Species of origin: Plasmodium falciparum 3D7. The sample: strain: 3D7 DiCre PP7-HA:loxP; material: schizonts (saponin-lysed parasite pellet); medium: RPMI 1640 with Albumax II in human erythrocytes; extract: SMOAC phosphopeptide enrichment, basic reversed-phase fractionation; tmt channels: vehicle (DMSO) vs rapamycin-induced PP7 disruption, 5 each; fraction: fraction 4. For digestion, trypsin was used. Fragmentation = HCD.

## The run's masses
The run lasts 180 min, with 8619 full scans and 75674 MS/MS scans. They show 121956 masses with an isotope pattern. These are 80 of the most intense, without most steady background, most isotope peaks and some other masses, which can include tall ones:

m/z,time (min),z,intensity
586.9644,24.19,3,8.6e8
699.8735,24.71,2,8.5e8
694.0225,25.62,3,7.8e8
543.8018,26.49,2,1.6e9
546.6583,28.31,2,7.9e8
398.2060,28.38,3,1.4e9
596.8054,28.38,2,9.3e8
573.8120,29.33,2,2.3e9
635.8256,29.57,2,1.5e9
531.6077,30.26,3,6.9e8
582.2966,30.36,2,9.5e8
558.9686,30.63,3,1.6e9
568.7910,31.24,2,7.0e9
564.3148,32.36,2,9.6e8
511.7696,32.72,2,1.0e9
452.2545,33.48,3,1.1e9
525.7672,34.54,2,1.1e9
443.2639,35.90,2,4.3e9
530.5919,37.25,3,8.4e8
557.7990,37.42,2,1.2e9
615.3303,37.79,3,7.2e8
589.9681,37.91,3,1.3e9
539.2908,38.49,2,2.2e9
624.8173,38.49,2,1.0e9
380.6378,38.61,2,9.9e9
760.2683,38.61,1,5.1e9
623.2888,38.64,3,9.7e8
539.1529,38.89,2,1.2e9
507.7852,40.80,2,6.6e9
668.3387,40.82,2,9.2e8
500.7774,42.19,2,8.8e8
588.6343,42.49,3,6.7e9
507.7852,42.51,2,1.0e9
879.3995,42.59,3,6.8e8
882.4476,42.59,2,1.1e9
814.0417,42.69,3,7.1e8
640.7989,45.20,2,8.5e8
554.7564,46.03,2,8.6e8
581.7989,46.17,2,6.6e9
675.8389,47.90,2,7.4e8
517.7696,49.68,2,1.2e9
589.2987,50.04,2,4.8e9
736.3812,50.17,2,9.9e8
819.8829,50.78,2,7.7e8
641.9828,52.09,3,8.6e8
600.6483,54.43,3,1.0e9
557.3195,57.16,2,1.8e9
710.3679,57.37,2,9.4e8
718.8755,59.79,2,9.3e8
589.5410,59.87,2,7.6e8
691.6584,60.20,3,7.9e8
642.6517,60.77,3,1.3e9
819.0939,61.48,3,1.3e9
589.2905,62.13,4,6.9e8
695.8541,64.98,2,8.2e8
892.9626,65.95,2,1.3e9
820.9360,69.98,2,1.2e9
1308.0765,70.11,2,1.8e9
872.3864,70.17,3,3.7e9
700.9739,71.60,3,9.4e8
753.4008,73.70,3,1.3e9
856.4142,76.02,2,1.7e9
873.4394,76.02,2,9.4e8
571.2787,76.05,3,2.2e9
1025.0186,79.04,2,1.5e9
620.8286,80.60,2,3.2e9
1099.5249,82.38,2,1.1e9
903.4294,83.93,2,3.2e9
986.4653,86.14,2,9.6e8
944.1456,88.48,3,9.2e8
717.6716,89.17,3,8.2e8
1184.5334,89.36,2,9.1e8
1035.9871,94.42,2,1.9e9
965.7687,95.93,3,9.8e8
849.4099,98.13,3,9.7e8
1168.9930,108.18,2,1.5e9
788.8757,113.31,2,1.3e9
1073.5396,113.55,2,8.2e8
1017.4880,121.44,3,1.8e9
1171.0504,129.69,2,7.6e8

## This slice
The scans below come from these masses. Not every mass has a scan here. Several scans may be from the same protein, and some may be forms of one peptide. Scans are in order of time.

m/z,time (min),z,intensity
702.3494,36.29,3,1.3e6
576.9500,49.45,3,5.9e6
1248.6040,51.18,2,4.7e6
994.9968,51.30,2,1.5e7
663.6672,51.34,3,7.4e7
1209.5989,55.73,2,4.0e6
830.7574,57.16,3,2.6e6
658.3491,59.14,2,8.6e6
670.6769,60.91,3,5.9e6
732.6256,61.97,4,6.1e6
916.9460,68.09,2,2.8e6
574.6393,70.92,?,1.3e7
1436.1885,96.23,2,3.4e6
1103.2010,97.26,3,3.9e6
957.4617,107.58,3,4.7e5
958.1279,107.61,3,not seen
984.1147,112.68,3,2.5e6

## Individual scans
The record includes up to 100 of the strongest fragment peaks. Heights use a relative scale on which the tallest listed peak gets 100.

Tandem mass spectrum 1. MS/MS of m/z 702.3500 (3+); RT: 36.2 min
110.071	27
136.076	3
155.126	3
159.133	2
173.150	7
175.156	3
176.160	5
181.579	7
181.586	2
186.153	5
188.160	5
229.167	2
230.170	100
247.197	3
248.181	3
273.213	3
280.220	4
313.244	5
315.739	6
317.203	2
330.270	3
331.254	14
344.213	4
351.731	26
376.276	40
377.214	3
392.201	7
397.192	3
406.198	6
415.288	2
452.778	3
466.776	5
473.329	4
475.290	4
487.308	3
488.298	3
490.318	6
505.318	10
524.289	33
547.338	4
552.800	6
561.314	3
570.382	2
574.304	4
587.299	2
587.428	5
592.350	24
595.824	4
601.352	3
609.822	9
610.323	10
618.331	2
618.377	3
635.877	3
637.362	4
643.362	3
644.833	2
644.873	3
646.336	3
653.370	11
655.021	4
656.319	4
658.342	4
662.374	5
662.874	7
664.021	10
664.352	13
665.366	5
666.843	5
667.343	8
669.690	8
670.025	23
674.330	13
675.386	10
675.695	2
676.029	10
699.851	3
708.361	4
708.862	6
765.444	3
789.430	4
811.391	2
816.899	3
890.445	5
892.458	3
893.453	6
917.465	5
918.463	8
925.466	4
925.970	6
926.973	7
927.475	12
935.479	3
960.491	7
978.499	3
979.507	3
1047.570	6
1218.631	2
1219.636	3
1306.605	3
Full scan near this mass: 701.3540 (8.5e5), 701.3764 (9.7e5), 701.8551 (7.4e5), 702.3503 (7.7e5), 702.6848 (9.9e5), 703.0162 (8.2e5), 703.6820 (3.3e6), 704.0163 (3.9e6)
Candidate sequences:
1) (tmt)-K(tmt)DTEDGNNT(ph)SEK(tmt) (0.99)
From: CCR4-NOT transcription complex subunit 1, putative (PF3D7_1103800, Q8IIW4)
Fragment annotation:
376.276: y1
505.318: y2
592.350: y3
587.428: b1
351.731: b2++
466.776: b4++
1047.570: b5
524.289: b5++
552.800: b6++
1218.631: b7
609.822: b7++
666.843: b8++
487.308: y2-H2O
675.386: y4-H3PO4
789.430: y5-H3PO4
960.491: y7-H3PO4
708.361: b9-H3PO4++
669.690: precursor-H3PO4+++
230.170: cleaved tag
610.323: b7++ iso1
708.862: b9-H3PO4++ iso1
1219.636: b7 iso1

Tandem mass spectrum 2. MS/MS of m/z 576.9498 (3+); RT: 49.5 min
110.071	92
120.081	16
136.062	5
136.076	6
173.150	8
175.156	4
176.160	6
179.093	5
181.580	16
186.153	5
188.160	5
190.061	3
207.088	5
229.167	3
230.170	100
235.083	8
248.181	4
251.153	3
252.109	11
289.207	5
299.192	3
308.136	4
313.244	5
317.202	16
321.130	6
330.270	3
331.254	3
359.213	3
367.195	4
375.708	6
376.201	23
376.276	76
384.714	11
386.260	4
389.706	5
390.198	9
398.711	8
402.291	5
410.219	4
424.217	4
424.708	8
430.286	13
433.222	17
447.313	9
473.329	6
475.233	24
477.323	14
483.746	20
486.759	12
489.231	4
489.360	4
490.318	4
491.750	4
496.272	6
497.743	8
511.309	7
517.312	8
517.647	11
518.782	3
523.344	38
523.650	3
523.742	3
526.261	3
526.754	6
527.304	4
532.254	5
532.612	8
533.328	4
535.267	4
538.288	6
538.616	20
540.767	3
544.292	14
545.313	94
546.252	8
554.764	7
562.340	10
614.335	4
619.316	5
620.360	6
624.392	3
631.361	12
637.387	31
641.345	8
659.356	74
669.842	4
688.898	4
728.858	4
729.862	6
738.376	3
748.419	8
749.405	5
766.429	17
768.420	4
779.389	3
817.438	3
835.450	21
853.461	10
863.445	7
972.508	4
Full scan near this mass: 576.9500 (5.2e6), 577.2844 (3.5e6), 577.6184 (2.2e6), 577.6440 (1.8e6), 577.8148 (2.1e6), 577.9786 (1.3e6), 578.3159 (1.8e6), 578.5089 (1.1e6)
Candidate sequences:
1) (tmt)-SLDNHS(ph)ENFK(tmt) (0.99)
From: CCR4-NOT transcription complex subunit 1, putative (PF3D7_1103800, Q8IIW4)
Fragment annotation:
376.276: y1
523.344: y2
637.387: y3
766.429: y4
317.202: b1
430.286: b2
545.313: b3
659.356: b4
398.711: b5++
620.360: y3-NH3
748.419: y4-H2O
749.405: y4-NH3
835.450: y5-H3PO4
972.508: y6-H3PO4
486.759: y6-H3PO4++
527.304: b3-H2O
641.345: b4-H2O
779.389: b5-NH3
389.706: b5-H2O++
390.198: b5-NH3++
433.222: b6-H3PO4++
497.743: b7-H3PO4++
554.764: b8-H3PO4++
289.207: a1
402.291: a2
631.361: a4
544.292: precursor-H3PO4+++
252.109: int. NH
110.071: Imm-H
120.081: Imm-F
230.170: cleaved tag

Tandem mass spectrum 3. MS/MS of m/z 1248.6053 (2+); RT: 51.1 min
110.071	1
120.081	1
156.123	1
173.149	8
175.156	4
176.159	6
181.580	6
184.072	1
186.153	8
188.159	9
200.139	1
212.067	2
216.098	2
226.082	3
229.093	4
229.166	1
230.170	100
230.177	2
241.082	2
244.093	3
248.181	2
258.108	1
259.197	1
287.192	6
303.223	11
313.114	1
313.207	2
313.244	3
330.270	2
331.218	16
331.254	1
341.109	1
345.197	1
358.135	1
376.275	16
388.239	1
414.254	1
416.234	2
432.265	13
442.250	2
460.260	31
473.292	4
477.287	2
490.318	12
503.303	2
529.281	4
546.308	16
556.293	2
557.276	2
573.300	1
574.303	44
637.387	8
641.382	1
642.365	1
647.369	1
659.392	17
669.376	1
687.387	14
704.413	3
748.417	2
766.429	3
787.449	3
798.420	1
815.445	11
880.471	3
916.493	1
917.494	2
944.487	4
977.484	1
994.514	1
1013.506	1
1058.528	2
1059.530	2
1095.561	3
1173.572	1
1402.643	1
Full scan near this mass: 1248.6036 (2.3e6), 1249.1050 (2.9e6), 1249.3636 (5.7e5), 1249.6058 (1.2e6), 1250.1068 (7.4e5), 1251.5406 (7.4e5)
Candidate sequences:
1) (tmt)-TENIQENNNDTNNEFNK(tmt) (0.99)
From: CCR4-NOT transcription complex subunit 1, putative (PF3D7_1103800, Q8IIW4)
Fragment annotation:
376.275: y1
490.318: y2
637.387: y3
766.429: y4
880.471: y5
994.514: y6
1095.561: y7
331.218: b1
460.260: b2
574.303: b3
687.387: b4
815.445: b5
944.487: b6
1058.528: b7
473.292: y2-NH3
748.417: y4-H2O
977.484: y6-NH3
442.250: b2-H2O
556.293: b3-H2O
557.276: b3-NH3
669.376: b4-H2O
798.420: b5-NH3
303.223: a1
432.265: a2
546.308: a3
659.392: a4
787.449: a5
916.493: a6
216.098: int. TN
226.082: int. EN-H2O
229.093: int. NN
244.093: int. EN
258.108: int. QE
358.135: int. ENN
120.081: Imm-F
230.170: cleaved tag
917.494: a6 iso1
1059.530: b7 iso1

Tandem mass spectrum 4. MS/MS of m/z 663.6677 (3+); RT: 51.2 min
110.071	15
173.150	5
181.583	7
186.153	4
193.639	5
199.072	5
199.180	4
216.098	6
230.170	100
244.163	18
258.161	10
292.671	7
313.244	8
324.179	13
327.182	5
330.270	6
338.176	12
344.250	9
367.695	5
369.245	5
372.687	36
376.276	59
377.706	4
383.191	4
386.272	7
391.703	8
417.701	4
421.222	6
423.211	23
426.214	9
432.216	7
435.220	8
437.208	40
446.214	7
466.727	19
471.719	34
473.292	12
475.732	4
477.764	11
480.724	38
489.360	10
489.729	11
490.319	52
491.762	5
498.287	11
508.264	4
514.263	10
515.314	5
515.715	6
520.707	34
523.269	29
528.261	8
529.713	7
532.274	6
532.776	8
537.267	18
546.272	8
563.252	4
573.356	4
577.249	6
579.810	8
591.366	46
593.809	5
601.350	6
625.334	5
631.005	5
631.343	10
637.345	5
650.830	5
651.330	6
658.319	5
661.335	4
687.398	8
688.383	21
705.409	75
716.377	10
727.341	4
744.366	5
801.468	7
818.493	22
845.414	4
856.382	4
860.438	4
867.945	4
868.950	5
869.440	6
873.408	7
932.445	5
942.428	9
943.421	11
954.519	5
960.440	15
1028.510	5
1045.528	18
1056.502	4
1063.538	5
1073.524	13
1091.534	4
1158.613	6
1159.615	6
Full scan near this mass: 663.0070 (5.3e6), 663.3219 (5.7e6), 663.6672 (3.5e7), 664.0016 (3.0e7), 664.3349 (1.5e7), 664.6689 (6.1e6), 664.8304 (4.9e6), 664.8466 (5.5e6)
Candidate sequences:
1) (tmt)-REC(cam)S(ph)ESLINTNK(tmt) (0.95)
From: CCR4-NOT transcription complex subunit 1, putative (PF3D7_1103800, Q8IIW4)
Fragment annotation:
376.276: y1
490.319: y2
591.366: y3
705.409: y4
818.493: y5
386.272: b1
193.639: b1++
515.314: b2
258.161: b2++
338.176: b3++
529.713: b6++
473.292: y2-NH3
573.356: y3-H2O
687.398: y4-H2O
688.383: y4-NH3
801.468: y5-NH3
498.287: b2-NH3
658.319: b3-NH3
744.366: b4-H3PO4
372.687: b4-H3PO4++
873.408: b5-H3PO4
437.208: b5-H3PO4++
960.440: b6-H3PO4
480.724: b6-H3PO4++
520.707: b6-H2O++
1073.524: b7-H3PO4
537.267: b7-H3PO4++
577.249: b7-H2O++
593.809: b8-H3PO4++
650.830: b9-H3PO4++
631.005: precursor-H3PO4+++
216.098: int. NT
230.170: cleaved tag
631.343: precursor-H3PO4+++ iso1
651.330: b9-H3PO4++ iso1

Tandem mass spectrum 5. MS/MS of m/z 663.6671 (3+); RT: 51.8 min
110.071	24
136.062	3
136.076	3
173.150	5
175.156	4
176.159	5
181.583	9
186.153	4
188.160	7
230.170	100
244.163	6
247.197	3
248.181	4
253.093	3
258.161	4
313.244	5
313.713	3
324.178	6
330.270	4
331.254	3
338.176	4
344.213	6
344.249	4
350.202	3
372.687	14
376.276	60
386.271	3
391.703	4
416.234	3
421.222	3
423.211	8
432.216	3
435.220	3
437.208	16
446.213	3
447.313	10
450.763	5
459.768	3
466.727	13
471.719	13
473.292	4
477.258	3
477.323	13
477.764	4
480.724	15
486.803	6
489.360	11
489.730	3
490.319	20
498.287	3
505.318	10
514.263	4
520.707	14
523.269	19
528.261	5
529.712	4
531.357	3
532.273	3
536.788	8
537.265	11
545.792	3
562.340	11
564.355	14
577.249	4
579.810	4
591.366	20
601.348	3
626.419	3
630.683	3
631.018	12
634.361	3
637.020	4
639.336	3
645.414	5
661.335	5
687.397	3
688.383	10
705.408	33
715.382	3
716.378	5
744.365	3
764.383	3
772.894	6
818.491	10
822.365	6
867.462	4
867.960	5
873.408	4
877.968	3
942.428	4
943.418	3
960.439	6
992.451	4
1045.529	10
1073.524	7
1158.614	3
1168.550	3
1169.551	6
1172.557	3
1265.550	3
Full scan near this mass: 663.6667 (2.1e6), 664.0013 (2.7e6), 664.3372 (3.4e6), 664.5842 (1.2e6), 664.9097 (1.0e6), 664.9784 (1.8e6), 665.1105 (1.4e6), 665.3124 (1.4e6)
Same precursor as scan 4. Shared peaks include that scan's b2++, b3++, b6++, y1, y2, y3, y4 and y5.
Candidate sequences:
1) (tmt)-REC(cam)S(ph)ESLINTNK(tmt) (0.95)
From: CCR4-NOT transcription complex subunit 1, putative (PF3D7_1103800, Q8IIW4)
Fragment annotation:
376.276: y1
490.319: y2
591.366: y3
705.408: y4
818.491: y5
386.271: b1
258.161: b2++
338.176: b3++
529.712: b6++
473.292: y2-NH3
687.397: y4-H2O
688.383: y4-NH3
498.287: b2-NH3
744.365: b4-H3PO4
372.687: b4-H3PO4++
873.408: b5-H3PO4
437.208: b5-H3PO4++
960.439: b6-H3PO4
480.724: b6-H3PO4++
520.707: b6-H2O++
1073.524: b7-H3PO4
537.265: b7-H3PO4++
577.249: b7-H2O++
230.170: cleaved tag

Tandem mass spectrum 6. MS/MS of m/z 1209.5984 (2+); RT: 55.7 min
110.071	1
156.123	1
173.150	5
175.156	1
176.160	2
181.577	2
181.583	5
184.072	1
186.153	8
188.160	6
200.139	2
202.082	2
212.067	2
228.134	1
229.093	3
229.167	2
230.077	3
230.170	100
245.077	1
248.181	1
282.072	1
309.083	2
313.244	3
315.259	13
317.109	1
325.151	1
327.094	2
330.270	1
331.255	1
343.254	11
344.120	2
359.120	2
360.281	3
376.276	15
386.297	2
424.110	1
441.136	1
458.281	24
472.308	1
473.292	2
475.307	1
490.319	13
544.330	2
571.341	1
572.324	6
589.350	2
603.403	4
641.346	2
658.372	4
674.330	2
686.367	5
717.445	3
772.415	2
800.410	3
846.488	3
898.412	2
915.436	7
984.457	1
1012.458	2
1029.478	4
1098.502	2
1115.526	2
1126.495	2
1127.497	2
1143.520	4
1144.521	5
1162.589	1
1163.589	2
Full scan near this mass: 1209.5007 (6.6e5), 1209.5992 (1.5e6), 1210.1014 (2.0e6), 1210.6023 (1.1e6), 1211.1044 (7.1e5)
Candidate sequences:
1) (tmt)-IDNNNDNNISNDENINK(tmt) (0.99)
From: CCZ1/INTU/HSP4 first Longin domain-containing protein (PF3D7_1107200, Q8IIT1)
Fragment annotation:
376.276: y1
490.319: y2
603.403: y3
717.445: y4
846.488: y5
1162.589: y8
343.254: b1
458.281: b2
572.324: b3
686.367: b4
800.410: b5
915.436: b6
1029.478: b7
1143.520: b8
472.308: y2-H2O
473.292: y2-NH3
898.412: b6-NH3
1012.458: b7-NH3
1126.495: b8-NH3
315.259: a1
544.330: a3
658.372: a4
772.415: a5
1115.526: a8
317.109: int. SND
344.120: int. DNN
359.120: int. NDE
230.170: cleaved tag
1127.497: b8-NH3 iso1
1144.521: b8 iso1

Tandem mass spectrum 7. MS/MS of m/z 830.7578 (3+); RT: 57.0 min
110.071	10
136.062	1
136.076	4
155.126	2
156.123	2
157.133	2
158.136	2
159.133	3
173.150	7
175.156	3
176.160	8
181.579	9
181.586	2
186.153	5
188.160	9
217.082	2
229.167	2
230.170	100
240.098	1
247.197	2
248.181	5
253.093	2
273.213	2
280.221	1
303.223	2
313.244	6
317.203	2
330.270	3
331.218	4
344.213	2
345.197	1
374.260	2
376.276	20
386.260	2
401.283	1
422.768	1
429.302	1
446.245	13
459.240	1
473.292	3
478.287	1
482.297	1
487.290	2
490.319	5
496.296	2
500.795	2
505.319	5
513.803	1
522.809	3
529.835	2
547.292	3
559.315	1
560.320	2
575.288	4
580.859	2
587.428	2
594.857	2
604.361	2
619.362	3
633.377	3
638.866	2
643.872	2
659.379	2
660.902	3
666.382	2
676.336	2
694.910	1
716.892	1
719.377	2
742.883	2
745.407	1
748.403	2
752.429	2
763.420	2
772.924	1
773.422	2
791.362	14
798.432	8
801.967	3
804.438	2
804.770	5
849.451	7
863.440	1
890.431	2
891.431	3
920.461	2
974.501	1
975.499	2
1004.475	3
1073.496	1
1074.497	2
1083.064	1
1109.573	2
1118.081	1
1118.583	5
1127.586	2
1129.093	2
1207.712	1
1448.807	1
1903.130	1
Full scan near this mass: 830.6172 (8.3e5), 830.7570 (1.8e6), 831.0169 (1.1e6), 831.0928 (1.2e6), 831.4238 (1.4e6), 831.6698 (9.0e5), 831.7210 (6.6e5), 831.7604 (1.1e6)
Candidate sequences:
1) (tmt)-TDETDVNS(ph)LK(tmt)SEQEK(tmt) (0.90)
2) (tmt)-TDETDVNSLK(tmt)S(ph)EQEK(tmt) (0.05)
Same sequence; the site is what is uncertain.
From: CCR4-NOT transcription complex subunit 1, putative (PF3D7_1103800, Q8IIW4)
Fragment annotation (first sequence):
376.276: y1
505.319: y2
633.377: y3
849.451: y5
331.218: b1
446.245: b2
575.288: b3
676.336: b4
791.362: b5
890.431: b6
1004.475: b7
594.857: y6-H2O++
694.910: y8-H3PO4++
1073.496: b8-H3PO4
303.223: a1
547.292: a3
230.170: cleaved tag

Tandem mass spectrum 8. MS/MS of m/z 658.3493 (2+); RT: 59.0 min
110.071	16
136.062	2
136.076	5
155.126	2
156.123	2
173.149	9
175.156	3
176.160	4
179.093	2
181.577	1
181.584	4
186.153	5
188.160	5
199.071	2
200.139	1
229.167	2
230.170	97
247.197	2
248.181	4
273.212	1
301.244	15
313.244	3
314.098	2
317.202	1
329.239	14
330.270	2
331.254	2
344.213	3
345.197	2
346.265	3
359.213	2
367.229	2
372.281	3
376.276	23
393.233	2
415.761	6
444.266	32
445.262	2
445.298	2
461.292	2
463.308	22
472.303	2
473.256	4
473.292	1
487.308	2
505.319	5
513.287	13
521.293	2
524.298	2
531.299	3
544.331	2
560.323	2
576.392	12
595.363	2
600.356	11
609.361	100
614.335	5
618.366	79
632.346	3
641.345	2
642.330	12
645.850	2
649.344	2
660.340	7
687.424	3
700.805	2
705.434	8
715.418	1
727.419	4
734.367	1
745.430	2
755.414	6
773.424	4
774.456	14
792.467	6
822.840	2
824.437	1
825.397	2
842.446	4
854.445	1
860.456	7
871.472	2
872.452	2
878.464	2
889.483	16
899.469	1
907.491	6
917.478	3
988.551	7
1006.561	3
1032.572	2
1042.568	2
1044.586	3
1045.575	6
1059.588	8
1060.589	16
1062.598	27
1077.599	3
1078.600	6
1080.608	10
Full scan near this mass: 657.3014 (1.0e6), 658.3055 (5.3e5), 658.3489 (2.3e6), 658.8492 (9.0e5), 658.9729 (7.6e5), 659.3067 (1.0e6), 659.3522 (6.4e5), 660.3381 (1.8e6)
Candidate sequences:
1) (tmt)-VDS(ph)EISK(tmt) (0.99)
From: RNA-binding protein 34, putative (PF3D7_1020000, Q8IJK1)
Fragment annotation:
376.276: y1
463.308: y2
576.392: y3
705.434: y4
329.239: b1
444.266: b2
445.298: y2-H2O
687.424: y4-H2O
344.213: y4-H2O++
774.456: y5-H3PO4
889.483: y6-H3PO4
513.287: b3-H3PO4
642.330: b4-H3PO4
755.414: b5-H3PO4
842.446: b6-H3PO4
301.244: a1
609.361: precursor-H3PO4++
649.344: precursor-H2O++
230.170: cleaved tag

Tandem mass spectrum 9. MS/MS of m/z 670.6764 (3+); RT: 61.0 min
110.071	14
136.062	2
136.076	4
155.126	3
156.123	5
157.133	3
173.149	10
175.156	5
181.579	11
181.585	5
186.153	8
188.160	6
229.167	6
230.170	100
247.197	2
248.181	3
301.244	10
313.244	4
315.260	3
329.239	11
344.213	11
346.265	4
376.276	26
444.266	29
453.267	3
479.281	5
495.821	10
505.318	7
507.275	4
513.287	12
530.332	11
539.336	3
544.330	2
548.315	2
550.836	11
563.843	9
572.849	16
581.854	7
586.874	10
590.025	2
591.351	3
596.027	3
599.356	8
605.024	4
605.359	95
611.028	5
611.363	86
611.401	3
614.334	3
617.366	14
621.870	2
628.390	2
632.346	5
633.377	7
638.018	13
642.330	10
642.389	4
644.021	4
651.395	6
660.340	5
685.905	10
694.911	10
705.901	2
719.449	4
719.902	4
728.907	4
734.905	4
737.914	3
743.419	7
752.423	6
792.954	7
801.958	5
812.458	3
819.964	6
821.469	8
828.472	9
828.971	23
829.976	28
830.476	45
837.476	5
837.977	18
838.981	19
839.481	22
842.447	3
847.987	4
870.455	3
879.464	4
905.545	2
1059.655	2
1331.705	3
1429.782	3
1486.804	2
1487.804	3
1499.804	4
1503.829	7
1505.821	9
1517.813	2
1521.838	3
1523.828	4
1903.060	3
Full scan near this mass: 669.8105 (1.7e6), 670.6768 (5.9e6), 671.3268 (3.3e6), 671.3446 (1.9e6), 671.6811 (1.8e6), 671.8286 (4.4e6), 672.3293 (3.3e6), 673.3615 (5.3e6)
Against scan 8, this peptide measures about 694.32 Da heavier. Recurring here: that scan's b1, b2 and y1.
Candidate sequences:
1) (tmt)-VDS(ph)EIS(ph)K(tmt)QEK(tmt) (0.99)
From: RNA-binding protein 34, putative (PF3D7_1020000, Q8IJK1)
Fragment annotation:
376.276: y1
505.318: y2
633.377: y3
495.821: y4++
329.239: b1
444.266: b2
1059.655: y5-H3PO4
530.332: y5-H3PO4++
586.874: y6-H3PO4++
651.395: y7-H3PO4++
513.287: b3-H3PO4
642.330: b4-H3PO4
301.244: a1
638.018: precursor-H3PO4+++
230.170: cleaved tag

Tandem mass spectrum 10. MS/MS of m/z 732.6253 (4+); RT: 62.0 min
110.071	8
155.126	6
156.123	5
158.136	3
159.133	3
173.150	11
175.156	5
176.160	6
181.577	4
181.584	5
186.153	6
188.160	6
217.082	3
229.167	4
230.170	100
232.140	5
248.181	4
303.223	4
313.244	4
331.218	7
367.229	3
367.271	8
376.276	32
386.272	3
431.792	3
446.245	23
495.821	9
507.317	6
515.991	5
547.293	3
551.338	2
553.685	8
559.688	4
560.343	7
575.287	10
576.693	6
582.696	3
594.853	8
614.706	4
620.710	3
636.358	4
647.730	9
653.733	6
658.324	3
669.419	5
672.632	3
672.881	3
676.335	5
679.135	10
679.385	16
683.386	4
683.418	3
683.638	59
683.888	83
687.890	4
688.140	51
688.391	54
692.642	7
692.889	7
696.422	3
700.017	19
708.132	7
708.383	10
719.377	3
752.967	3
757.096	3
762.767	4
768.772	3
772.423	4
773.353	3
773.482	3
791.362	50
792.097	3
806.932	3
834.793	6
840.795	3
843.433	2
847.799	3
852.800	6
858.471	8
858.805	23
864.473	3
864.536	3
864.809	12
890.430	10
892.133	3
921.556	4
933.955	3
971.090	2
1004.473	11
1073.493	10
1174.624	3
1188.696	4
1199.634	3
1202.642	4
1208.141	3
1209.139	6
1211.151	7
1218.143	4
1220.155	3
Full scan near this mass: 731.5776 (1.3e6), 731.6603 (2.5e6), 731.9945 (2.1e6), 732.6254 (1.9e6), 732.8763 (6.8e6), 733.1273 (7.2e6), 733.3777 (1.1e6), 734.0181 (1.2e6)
Against scan 7, this peptide measures about 437.22 Da heavier. Shared peaks include scan 7's b1, b2, b3, b4, b5, b6, b7 and y1.
Candidate sequences:
1) (tmt)-TDETDVNS(ph)LK(tmt)S(ph)EQEK(tmt)K(tmt) (0.99)
From: CCR4-NOT transcription complex subunit 1, putative (PF3D7_1103800, Q8IIW4)
Fragment annotation:
376.276: y1
367.271: y2++
431.792: y3++
495.821: y4++
560.343: y5++
331.218: b1
446.245: b2
575.287: b3
676.335: b4
791.362: b5
890.430: b6
1004.473: b7
551.338: y5-H2O++
1188.696: y6-H3PO4
594.853: y6-H3PO4++
773.482: y7-H3PO4++
658.324: b4-H2O
773.353: b5-H2O
1073.493: b8-H3PO4
772.423: b10-H3PO4++
303.223: a1
547.293: a3
708.132: precursor-H3PO4++++
230.170: cleaved tag
708.383: precursor-H3PO4++++ iso1

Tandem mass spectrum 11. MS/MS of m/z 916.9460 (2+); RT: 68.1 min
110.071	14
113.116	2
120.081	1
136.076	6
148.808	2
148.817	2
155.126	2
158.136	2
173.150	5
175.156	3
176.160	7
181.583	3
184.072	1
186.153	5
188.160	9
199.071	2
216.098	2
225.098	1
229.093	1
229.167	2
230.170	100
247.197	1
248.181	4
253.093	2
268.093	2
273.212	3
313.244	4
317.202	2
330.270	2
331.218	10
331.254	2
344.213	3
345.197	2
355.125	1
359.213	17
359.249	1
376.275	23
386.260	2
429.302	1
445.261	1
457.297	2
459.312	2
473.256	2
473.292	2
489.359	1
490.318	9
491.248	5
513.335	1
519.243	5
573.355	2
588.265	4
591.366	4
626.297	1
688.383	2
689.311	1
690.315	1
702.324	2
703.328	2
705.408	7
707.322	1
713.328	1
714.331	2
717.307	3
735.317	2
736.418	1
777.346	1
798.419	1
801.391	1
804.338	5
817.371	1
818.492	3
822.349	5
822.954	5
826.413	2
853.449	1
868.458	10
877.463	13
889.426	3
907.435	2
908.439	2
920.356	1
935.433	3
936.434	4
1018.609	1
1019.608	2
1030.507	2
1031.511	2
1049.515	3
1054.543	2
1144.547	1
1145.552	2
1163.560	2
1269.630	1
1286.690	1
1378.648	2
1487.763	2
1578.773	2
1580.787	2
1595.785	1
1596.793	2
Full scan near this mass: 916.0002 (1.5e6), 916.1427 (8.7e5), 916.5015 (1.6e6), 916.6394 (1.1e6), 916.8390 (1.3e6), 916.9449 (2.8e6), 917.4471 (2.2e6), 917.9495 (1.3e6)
Compared with scan 5, this peptide measures about 156.10 Da lighter. The peaks in common include that scan's y1, y2, y3, y4 and y5.
Candidate sequences:
1) (tmt)-EC(cam)SES(ph)LINTNK(tmt) (0.55)
2) (tmt)-EC(cam)S(ph)ESLINTNK(tmt) (0.40)
Same sequence; the site is what is uncertain.
From: CCR4-NOT transcription complex subunit 1, putative (PF3D7_1103800, Q8IIW4)
Fragment annotation (first sequence):
376.275: y1
490.318: y2
591.366: y3
705.408: y4
818.492: y5
359.213: b1
519.243: b2
735.317: b4
359.249: y1-NH3
473.292: y2-NH3
573.355: y3-H2O
688.383: y4-NH3
588.265: b3-H2O
717.307: b4-H2O
804.338: b5-H3PO4
1030.507: b7-H3PO4
1144.547: b8-H3PO4
331.218: a1
491.248: a2
707.322: a4
908.439: precursor-NH3++
230.170: cleaved tag
1031.511: b7-H3PO4 iso1
1145.552: b8-H3PO4 iso1

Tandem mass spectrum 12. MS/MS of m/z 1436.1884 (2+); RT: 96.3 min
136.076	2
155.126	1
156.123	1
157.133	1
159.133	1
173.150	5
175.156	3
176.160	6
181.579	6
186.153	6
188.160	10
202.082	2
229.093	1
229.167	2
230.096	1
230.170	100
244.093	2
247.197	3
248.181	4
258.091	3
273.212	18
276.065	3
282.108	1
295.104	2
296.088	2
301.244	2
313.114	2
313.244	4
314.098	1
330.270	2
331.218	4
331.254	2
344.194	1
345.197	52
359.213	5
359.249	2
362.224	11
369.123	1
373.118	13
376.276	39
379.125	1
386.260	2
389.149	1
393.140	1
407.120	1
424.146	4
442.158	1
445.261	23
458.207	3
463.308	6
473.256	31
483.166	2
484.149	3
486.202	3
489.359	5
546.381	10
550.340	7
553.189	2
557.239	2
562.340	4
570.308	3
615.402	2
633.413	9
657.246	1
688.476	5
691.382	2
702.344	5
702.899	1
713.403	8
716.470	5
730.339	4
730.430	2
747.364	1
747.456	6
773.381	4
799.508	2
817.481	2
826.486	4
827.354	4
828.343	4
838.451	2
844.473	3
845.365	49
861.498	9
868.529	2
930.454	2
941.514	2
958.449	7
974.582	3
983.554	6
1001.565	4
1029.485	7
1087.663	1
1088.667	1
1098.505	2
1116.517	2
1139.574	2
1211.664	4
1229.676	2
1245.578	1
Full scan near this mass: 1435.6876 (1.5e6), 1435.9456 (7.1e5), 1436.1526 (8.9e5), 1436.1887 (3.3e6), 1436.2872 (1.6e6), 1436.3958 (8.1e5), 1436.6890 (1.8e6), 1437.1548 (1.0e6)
Candidate sequences:
1) (tmt)-DQPC(cam)DIASQES(ph)NELINNSGIK(tmt) with an M+1 precursor (0.90)
2) (tmt)-DQPC(cam)DIAS(ph)QESNELINNSGIK(tmt) with an M+1 precursor (0.05)
Same sequence; the site is what is uncertain.
From: CCR4-NOT transcription complex subunit 1, putative (PF3D7_1103800, Q8IIW4)
Fragment annotation (first sequence):
376.276: y1
489.359: y2
546.381: y3
633.413: y4
747.456: y5
861.498: y6
974.582: y7
1087.663: y8
345.197: b1
473.256: b2
570.308: b3
730.339: b4
845.365: b5
958.449: b6
1029.485: b7
1116.517: b8
359.249: y1-NH3
615.402: y4-H2O
730.430: y5-NH3
844.473: y6-NH3
827.354: b5-H2O
828.343: b5-NH3
1098.505: b8-H2O
445.261: a2
702.344: a4
930.454: a6
202.082: int. NS
229.093: int. NN
230.096: int. PC(cam)-CO
244.093: int. NE
258.091: int. PC(cam)
276.065: int. C(cam)D
373.118: int. PC(cam)D
389.149: int. C(cam)DI
486.202: int. PC(cam)DI
557.239: int. PC(cam)DIA
230.170: cleaved tag
1088.667: y8 iso1

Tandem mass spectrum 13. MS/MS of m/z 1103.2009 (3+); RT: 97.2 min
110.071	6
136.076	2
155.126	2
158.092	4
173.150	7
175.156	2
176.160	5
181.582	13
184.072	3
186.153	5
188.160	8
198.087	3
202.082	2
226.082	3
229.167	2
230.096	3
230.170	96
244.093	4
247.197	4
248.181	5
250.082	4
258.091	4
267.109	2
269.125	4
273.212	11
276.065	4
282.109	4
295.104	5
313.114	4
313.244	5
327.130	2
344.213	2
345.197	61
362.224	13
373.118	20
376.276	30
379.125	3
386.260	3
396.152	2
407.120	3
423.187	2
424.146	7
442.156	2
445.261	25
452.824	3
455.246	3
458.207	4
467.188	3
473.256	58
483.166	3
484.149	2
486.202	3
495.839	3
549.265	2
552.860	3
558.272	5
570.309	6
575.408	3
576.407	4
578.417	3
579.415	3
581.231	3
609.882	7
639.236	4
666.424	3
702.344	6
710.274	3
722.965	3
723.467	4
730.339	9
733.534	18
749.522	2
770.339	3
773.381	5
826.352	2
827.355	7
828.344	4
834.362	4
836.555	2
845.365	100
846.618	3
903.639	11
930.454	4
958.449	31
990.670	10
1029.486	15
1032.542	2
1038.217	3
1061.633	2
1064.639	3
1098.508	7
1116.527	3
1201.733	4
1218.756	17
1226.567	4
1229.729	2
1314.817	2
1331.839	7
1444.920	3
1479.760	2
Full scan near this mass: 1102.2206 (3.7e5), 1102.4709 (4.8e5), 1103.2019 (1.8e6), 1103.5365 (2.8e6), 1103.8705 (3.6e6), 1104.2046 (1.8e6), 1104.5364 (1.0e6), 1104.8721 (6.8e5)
Candidate sequences:
1) (tmt)-DQPC(cam)DIAS(ph)QES(ph)NELINNSGIK(tmt)K(tmt) (0.99)
From: CCR4-NOT transcription complex subunit 1, putative (PF3D7_1103800, Q8IIW4)
Fragment annotation:
376.276: y1
733.534: y2
846.618: y3
903.639: y4
990.670: y5
495.839: y5++
552.860: y6++
1218.756: y7
609.882: y7++
1331.839: y8
666.424: y8++
1444.920: y9
722.965: y9++
345.197: b1
473.256: b2
570.309: b3
730.339: b4
845.365: b5
958.449: b6
1029.486: b7
1201.733: y7-NH3
1314.817: y8-NH3
455.246: b2-H2O
827.355: b5-H2O
828.344: b5-NH3
1098.508: b8-H3PO4
1226.567: b9-H3PO4
445.261: a2
702.344: a4
930.454: a6
184.072: int. NS-H2O
202.082: int. NS
226.082: int. NE-H2O
230.096: int. PC(cam)-CO
244.093: int. NE
258.091: int. PC(cam)
276.065: int. C(cam)D
373.118: int. PC(cam)D
486.202: int. PC(cam)DI
230.170: cleaved tag
723.467: y9++ iso1

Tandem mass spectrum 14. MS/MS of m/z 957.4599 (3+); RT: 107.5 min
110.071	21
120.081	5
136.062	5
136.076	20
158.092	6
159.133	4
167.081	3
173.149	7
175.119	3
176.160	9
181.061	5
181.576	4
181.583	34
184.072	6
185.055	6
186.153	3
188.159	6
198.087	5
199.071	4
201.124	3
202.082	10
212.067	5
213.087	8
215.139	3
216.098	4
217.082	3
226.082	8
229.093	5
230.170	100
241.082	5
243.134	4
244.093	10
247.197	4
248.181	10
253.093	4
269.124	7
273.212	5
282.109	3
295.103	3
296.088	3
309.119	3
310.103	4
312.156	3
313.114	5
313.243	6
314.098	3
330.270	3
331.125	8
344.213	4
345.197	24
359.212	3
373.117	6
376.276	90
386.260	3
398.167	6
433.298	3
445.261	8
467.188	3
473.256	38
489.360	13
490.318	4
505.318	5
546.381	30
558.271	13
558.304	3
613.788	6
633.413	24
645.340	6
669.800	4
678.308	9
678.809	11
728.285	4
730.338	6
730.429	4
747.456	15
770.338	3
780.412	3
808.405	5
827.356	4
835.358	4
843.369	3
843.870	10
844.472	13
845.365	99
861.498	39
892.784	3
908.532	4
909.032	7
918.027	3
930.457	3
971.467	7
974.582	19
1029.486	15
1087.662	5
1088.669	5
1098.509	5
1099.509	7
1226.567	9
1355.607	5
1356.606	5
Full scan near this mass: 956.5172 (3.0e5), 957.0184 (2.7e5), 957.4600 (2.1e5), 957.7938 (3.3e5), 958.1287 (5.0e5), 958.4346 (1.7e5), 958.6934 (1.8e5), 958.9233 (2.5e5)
Against scan 13, this peptide measures about 437.22 Da lighter. The peaks in common include scan 13's b1, b2, b4, b5, b7 and y1.
Candidate sequences:
1) (tmt)-DQPC(cam)DIAS(ph)QESNELINNSGIK(tmt) (0.99)
From: CCR4-NOT transcription complex subunit 1, putative (PF3D7_1103800, Q8IIW4)
Fragment annotation:
376.276: y1
489.360: y2
546.381: y3
633.413: y4
747.456: y5
861.498: y6
974.582: y7
1087.662: y8
345.197: b1
473.256: b2
730.338: b4
845.365: b5
1029.486: b7
730.429: y5-NH3
844.472: y6-NH3
827.356: b5-H2O
1098.509: b8-H3PO4
1226.567: b9-H3PO4
1355.607: b10-H3PO4
445.261: a2
184.072: int. SN-H2O
199.071: int. ES-H2O
202.082: int. SN
215.139: int. EL-CO
216.098: int. NE-CO
217.082: int. ES
226.082: int. NE-H2O
229.093: int. NN
243.134: int. EL
244.093: int. NE
313.114: int. ESN-H2O
331.125: int. ESN
373.117: int. PC(cam)D
230.170: cleaved tag
1088.669: y8 iso1
1099.509: b8-H3PO4 iso1
1356.606: b10-H3PO4 iso1

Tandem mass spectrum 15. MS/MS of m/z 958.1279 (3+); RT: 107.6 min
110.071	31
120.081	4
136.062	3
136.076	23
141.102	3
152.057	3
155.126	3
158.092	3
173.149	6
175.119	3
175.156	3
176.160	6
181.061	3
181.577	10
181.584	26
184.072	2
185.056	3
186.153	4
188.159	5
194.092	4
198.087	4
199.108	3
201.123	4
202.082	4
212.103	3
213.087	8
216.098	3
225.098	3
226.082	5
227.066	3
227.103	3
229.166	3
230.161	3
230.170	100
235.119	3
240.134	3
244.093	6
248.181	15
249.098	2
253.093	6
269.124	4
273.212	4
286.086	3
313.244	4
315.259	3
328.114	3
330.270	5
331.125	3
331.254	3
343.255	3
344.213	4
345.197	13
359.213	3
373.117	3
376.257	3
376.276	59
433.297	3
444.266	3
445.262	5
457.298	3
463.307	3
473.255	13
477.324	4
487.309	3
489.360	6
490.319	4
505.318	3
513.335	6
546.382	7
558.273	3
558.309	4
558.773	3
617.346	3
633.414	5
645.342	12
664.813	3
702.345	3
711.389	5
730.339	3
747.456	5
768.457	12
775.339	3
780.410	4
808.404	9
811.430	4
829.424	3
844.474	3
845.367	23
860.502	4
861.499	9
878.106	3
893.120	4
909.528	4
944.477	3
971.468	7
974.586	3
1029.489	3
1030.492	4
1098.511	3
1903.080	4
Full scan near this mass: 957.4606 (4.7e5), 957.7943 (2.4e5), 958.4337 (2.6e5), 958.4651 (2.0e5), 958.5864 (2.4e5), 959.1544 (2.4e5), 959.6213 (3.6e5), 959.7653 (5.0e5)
Candidate sequences:
1) (tmt)-DQPC(cam)DIASQES(ph)NELINNSGIK(tmt) with an M+2 precursor (0.60)
2) (tmt)-DQPC(cam)DIAS(ph)QESNELINNSGIK(tmt) with an M+2 precursor (0.40)
Same sequence; the site is what is uncertain.
From: CCR4-NOT transcription complex subunit 1, putative (PF3D7_1103800, Q8IIW4)
Fragment annotation (first sequence):
376.276: y1
489.360: y2
546.382: y3
633.414: y4
747.456: y5
861.499: y6
974.586: y7
345.197: b1
473.255: b2
730.339: b4
845.367: b5
1029.489: b7
844.474: y6-NH3
1098.511: b8-H2O
445.262: a2
702.345: a4
373.117: int. PC(cam)D
230.170: cleaved tag
1030.492: b7 iso1

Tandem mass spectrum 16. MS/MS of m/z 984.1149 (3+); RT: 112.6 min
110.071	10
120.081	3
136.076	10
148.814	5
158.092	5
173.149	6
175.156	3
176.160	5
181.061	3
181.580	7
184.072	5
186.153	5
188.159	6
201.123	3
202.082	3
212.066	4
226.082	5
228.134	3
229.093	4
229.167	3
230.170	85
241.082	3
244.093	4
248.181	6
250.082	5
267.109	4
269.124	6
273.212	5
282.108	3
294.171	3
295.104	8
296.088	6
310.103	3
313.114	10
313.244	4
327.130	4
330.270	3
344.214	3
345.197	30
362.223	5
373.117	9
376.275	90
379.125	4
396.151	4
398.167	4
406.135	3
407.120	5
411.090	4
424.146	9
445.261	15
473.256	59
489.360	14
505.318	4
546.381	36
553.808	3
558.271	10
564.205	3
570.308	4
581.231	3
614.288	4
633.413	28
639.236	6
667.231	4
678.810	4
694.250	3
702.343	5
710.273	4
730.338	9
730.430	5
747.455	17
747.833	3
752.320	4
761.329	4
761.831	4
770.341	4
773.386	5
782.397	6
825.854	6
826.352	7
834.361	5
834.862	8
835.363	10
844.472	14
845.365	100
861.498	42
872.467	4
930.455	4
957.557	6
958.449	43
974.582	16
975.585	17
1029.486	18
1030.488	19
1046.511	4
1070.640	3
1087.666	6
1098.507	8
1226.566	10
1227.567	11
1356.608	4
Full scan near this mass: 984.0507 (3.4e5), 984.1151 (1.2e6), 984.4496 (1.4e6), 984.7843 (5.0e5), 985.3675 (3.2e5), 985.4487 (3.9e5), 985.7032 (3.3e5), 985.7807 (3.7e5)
Against scan 14, this peptide measures about 79.97 Da heavier. Recurring here: that scan's y1, y2, y3, y4, y5, y6, y7 and y8.
Candidate sequences:
1) (tmt)-DQPC(cam)DIAS(ph)QES(ph)NELINNSGIK(tmt) (0.99)
From: CCR4-NOT transcription complex subunit 1, putative (PF3D7_1103800, Q8IIW4)
Fragment annotation:
376.275: y1
489.360: y2
546.381: y3
633.413: y4
747.455: y5
861.498: y6
974.582: y7
1087.666: y8
345.197: b1
473.256: b2
570.308: b3
730.338: b4
845.365: b5
958.449: b6
1029.486: b7
730.430: y5-NH3
844.472: y6-NH3
957.557: y7-NH3
1070.640: y8-NH3
1098.507: b8-H3PO4
1226.566: b9-H3PO4
445.261: a2
702.343: a4
930.455: a6
184.072: int. NS-H2O
202.082: int. NS
226.082: int. NE-H2O
228.134: int. IN
229.093: int. NN
244.093: int. NE
373.117: int. PC(cam)D
411.090: int. ES(ph)N
230.170: cleaved tag
975.585: y7 iso1
1030.488: b7 iso1
1227.567: b9-H3PO4 iso1

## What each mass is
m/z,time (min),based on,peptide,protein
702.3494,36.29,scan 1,(tmt)-K(tmt)DTEDGNNT(ph)SEK(tmt),"CCR4-NOT transcription complex subunit 1, putative (Q8IIW4)"
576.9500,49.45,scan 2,(tmt)-SLDNHS(ph)ENFK(tmt),"CCR4-NOT transcription complex subunit 1, putative (Q8IIW4)"
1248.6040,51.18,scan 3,(tmt)-TENIQENNNDTNNEFNK(tmt),"CCR4-NOT transcription complex subunit 1, putative (Q8IIW4)"
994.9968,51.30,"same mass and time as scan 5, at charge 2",(tmt)-REC(cam)S(ph)ESLINTNK(tmt),"CCR4-NOT transcription complex subunit 1, putative (Q8IIW4)"
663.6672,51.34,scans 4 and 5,(tmt)-REC(cam)S(ph)ESLINTNK(tmt),"CCR4-NOT transcription complex subunit 1, putative (Q8IIW4)"
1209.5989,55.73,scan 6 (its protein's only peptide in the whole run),(tmt)-IDNNNDNNISNDENINK(tmt),CCZ1/INTU/HSP4 first Longin domain-containing protein (Q8IIT1) (rests on one peptide)
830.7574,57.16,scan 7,(tmt)-TDETDVNS(ph)LK(tmt)SEQEK(tmt) (site uncertain),"CCR4-NOT transcription complex subunit 1, putative (Q8IIW4)"
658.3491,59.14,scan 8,(tmt)-VDS(ph)EISK(tmt),"RNA-binding protein 34, putative (Q8IJK1)"
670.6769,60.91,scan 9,(tmt)-VDS(ph)EIS(ph)K(tmt)QEK(tmt),"RNA-binding protein 34, putative (Q8IJK1)"
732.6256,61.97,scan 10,(tmt)-TDETDVNS(ph)LK(tmt)S(ph)EQEK(tmt)K(tmt),"CCR4-NOT transcription complex subunit 1, putative (Q8IIW4)"
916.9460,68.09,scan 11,(tmt)-EC(cam)SES(ph)LINTNK(tmt) (site uncertain),"CCR4-NOT transcription complex subunit 1, putative (Q8IIW4)"
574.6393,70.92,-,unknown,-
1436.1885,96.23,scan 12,(tmt)-DQPC(cam)DIASQES(ph)NELINNSGIK(tmt) with an M+1 precursor (site uncertain),"CCR4-NOT transcription complex subunit 1, putative (Q8IIW4)"
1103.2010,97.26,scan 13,(tmt)-DQPC(cam)DIAS(ph)QES(ph)NELINNSGIK(tmt)K(tmt),"CCR4-NOT transcription complex subunit 1, putative (Q8IIW4)"
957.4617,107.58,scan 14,(tmt)-DQPC(cam)DIAS(ph)QESNELINNSGIK(tmt),"CCR4-NOT transcription complex subunit 1, putative (Q8IIW4)"
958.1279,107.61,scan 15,(tmt)-DQPC(cam)DIASQES(ph)NELINNSGIK(tmt) with an M+2 precursor (site uncertain),"CCR4-NOT transcription complex subunit 1, putative (Q8IIW4)"
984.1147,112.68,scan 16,(tmt)-DQPC(cam)DIAS(ph)QES(ph)NELINNSGIK(tmt),"CCR4-NOT transcription complex subunit 1, putative (Q8IIW4)"

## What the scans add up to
- Scans 1, 2, 3, 4, 5, 7, 10, 11, 12, 13, 14, 15 and 16: 9 peptides of CCR4-NOT transcription complex subunit 1, putative (PF3D7_1103800, Q8IIW4). These scans cover residues 1924-1967, 2282-2308 and 2340-2356 of its 3371 residues.
- Scans 8 and 9: 2 peptides of RNA-binding protein 34, putative (PF3D7_1020000, Q8IJK1). These scans cover residues 39-48 of its 322 residues.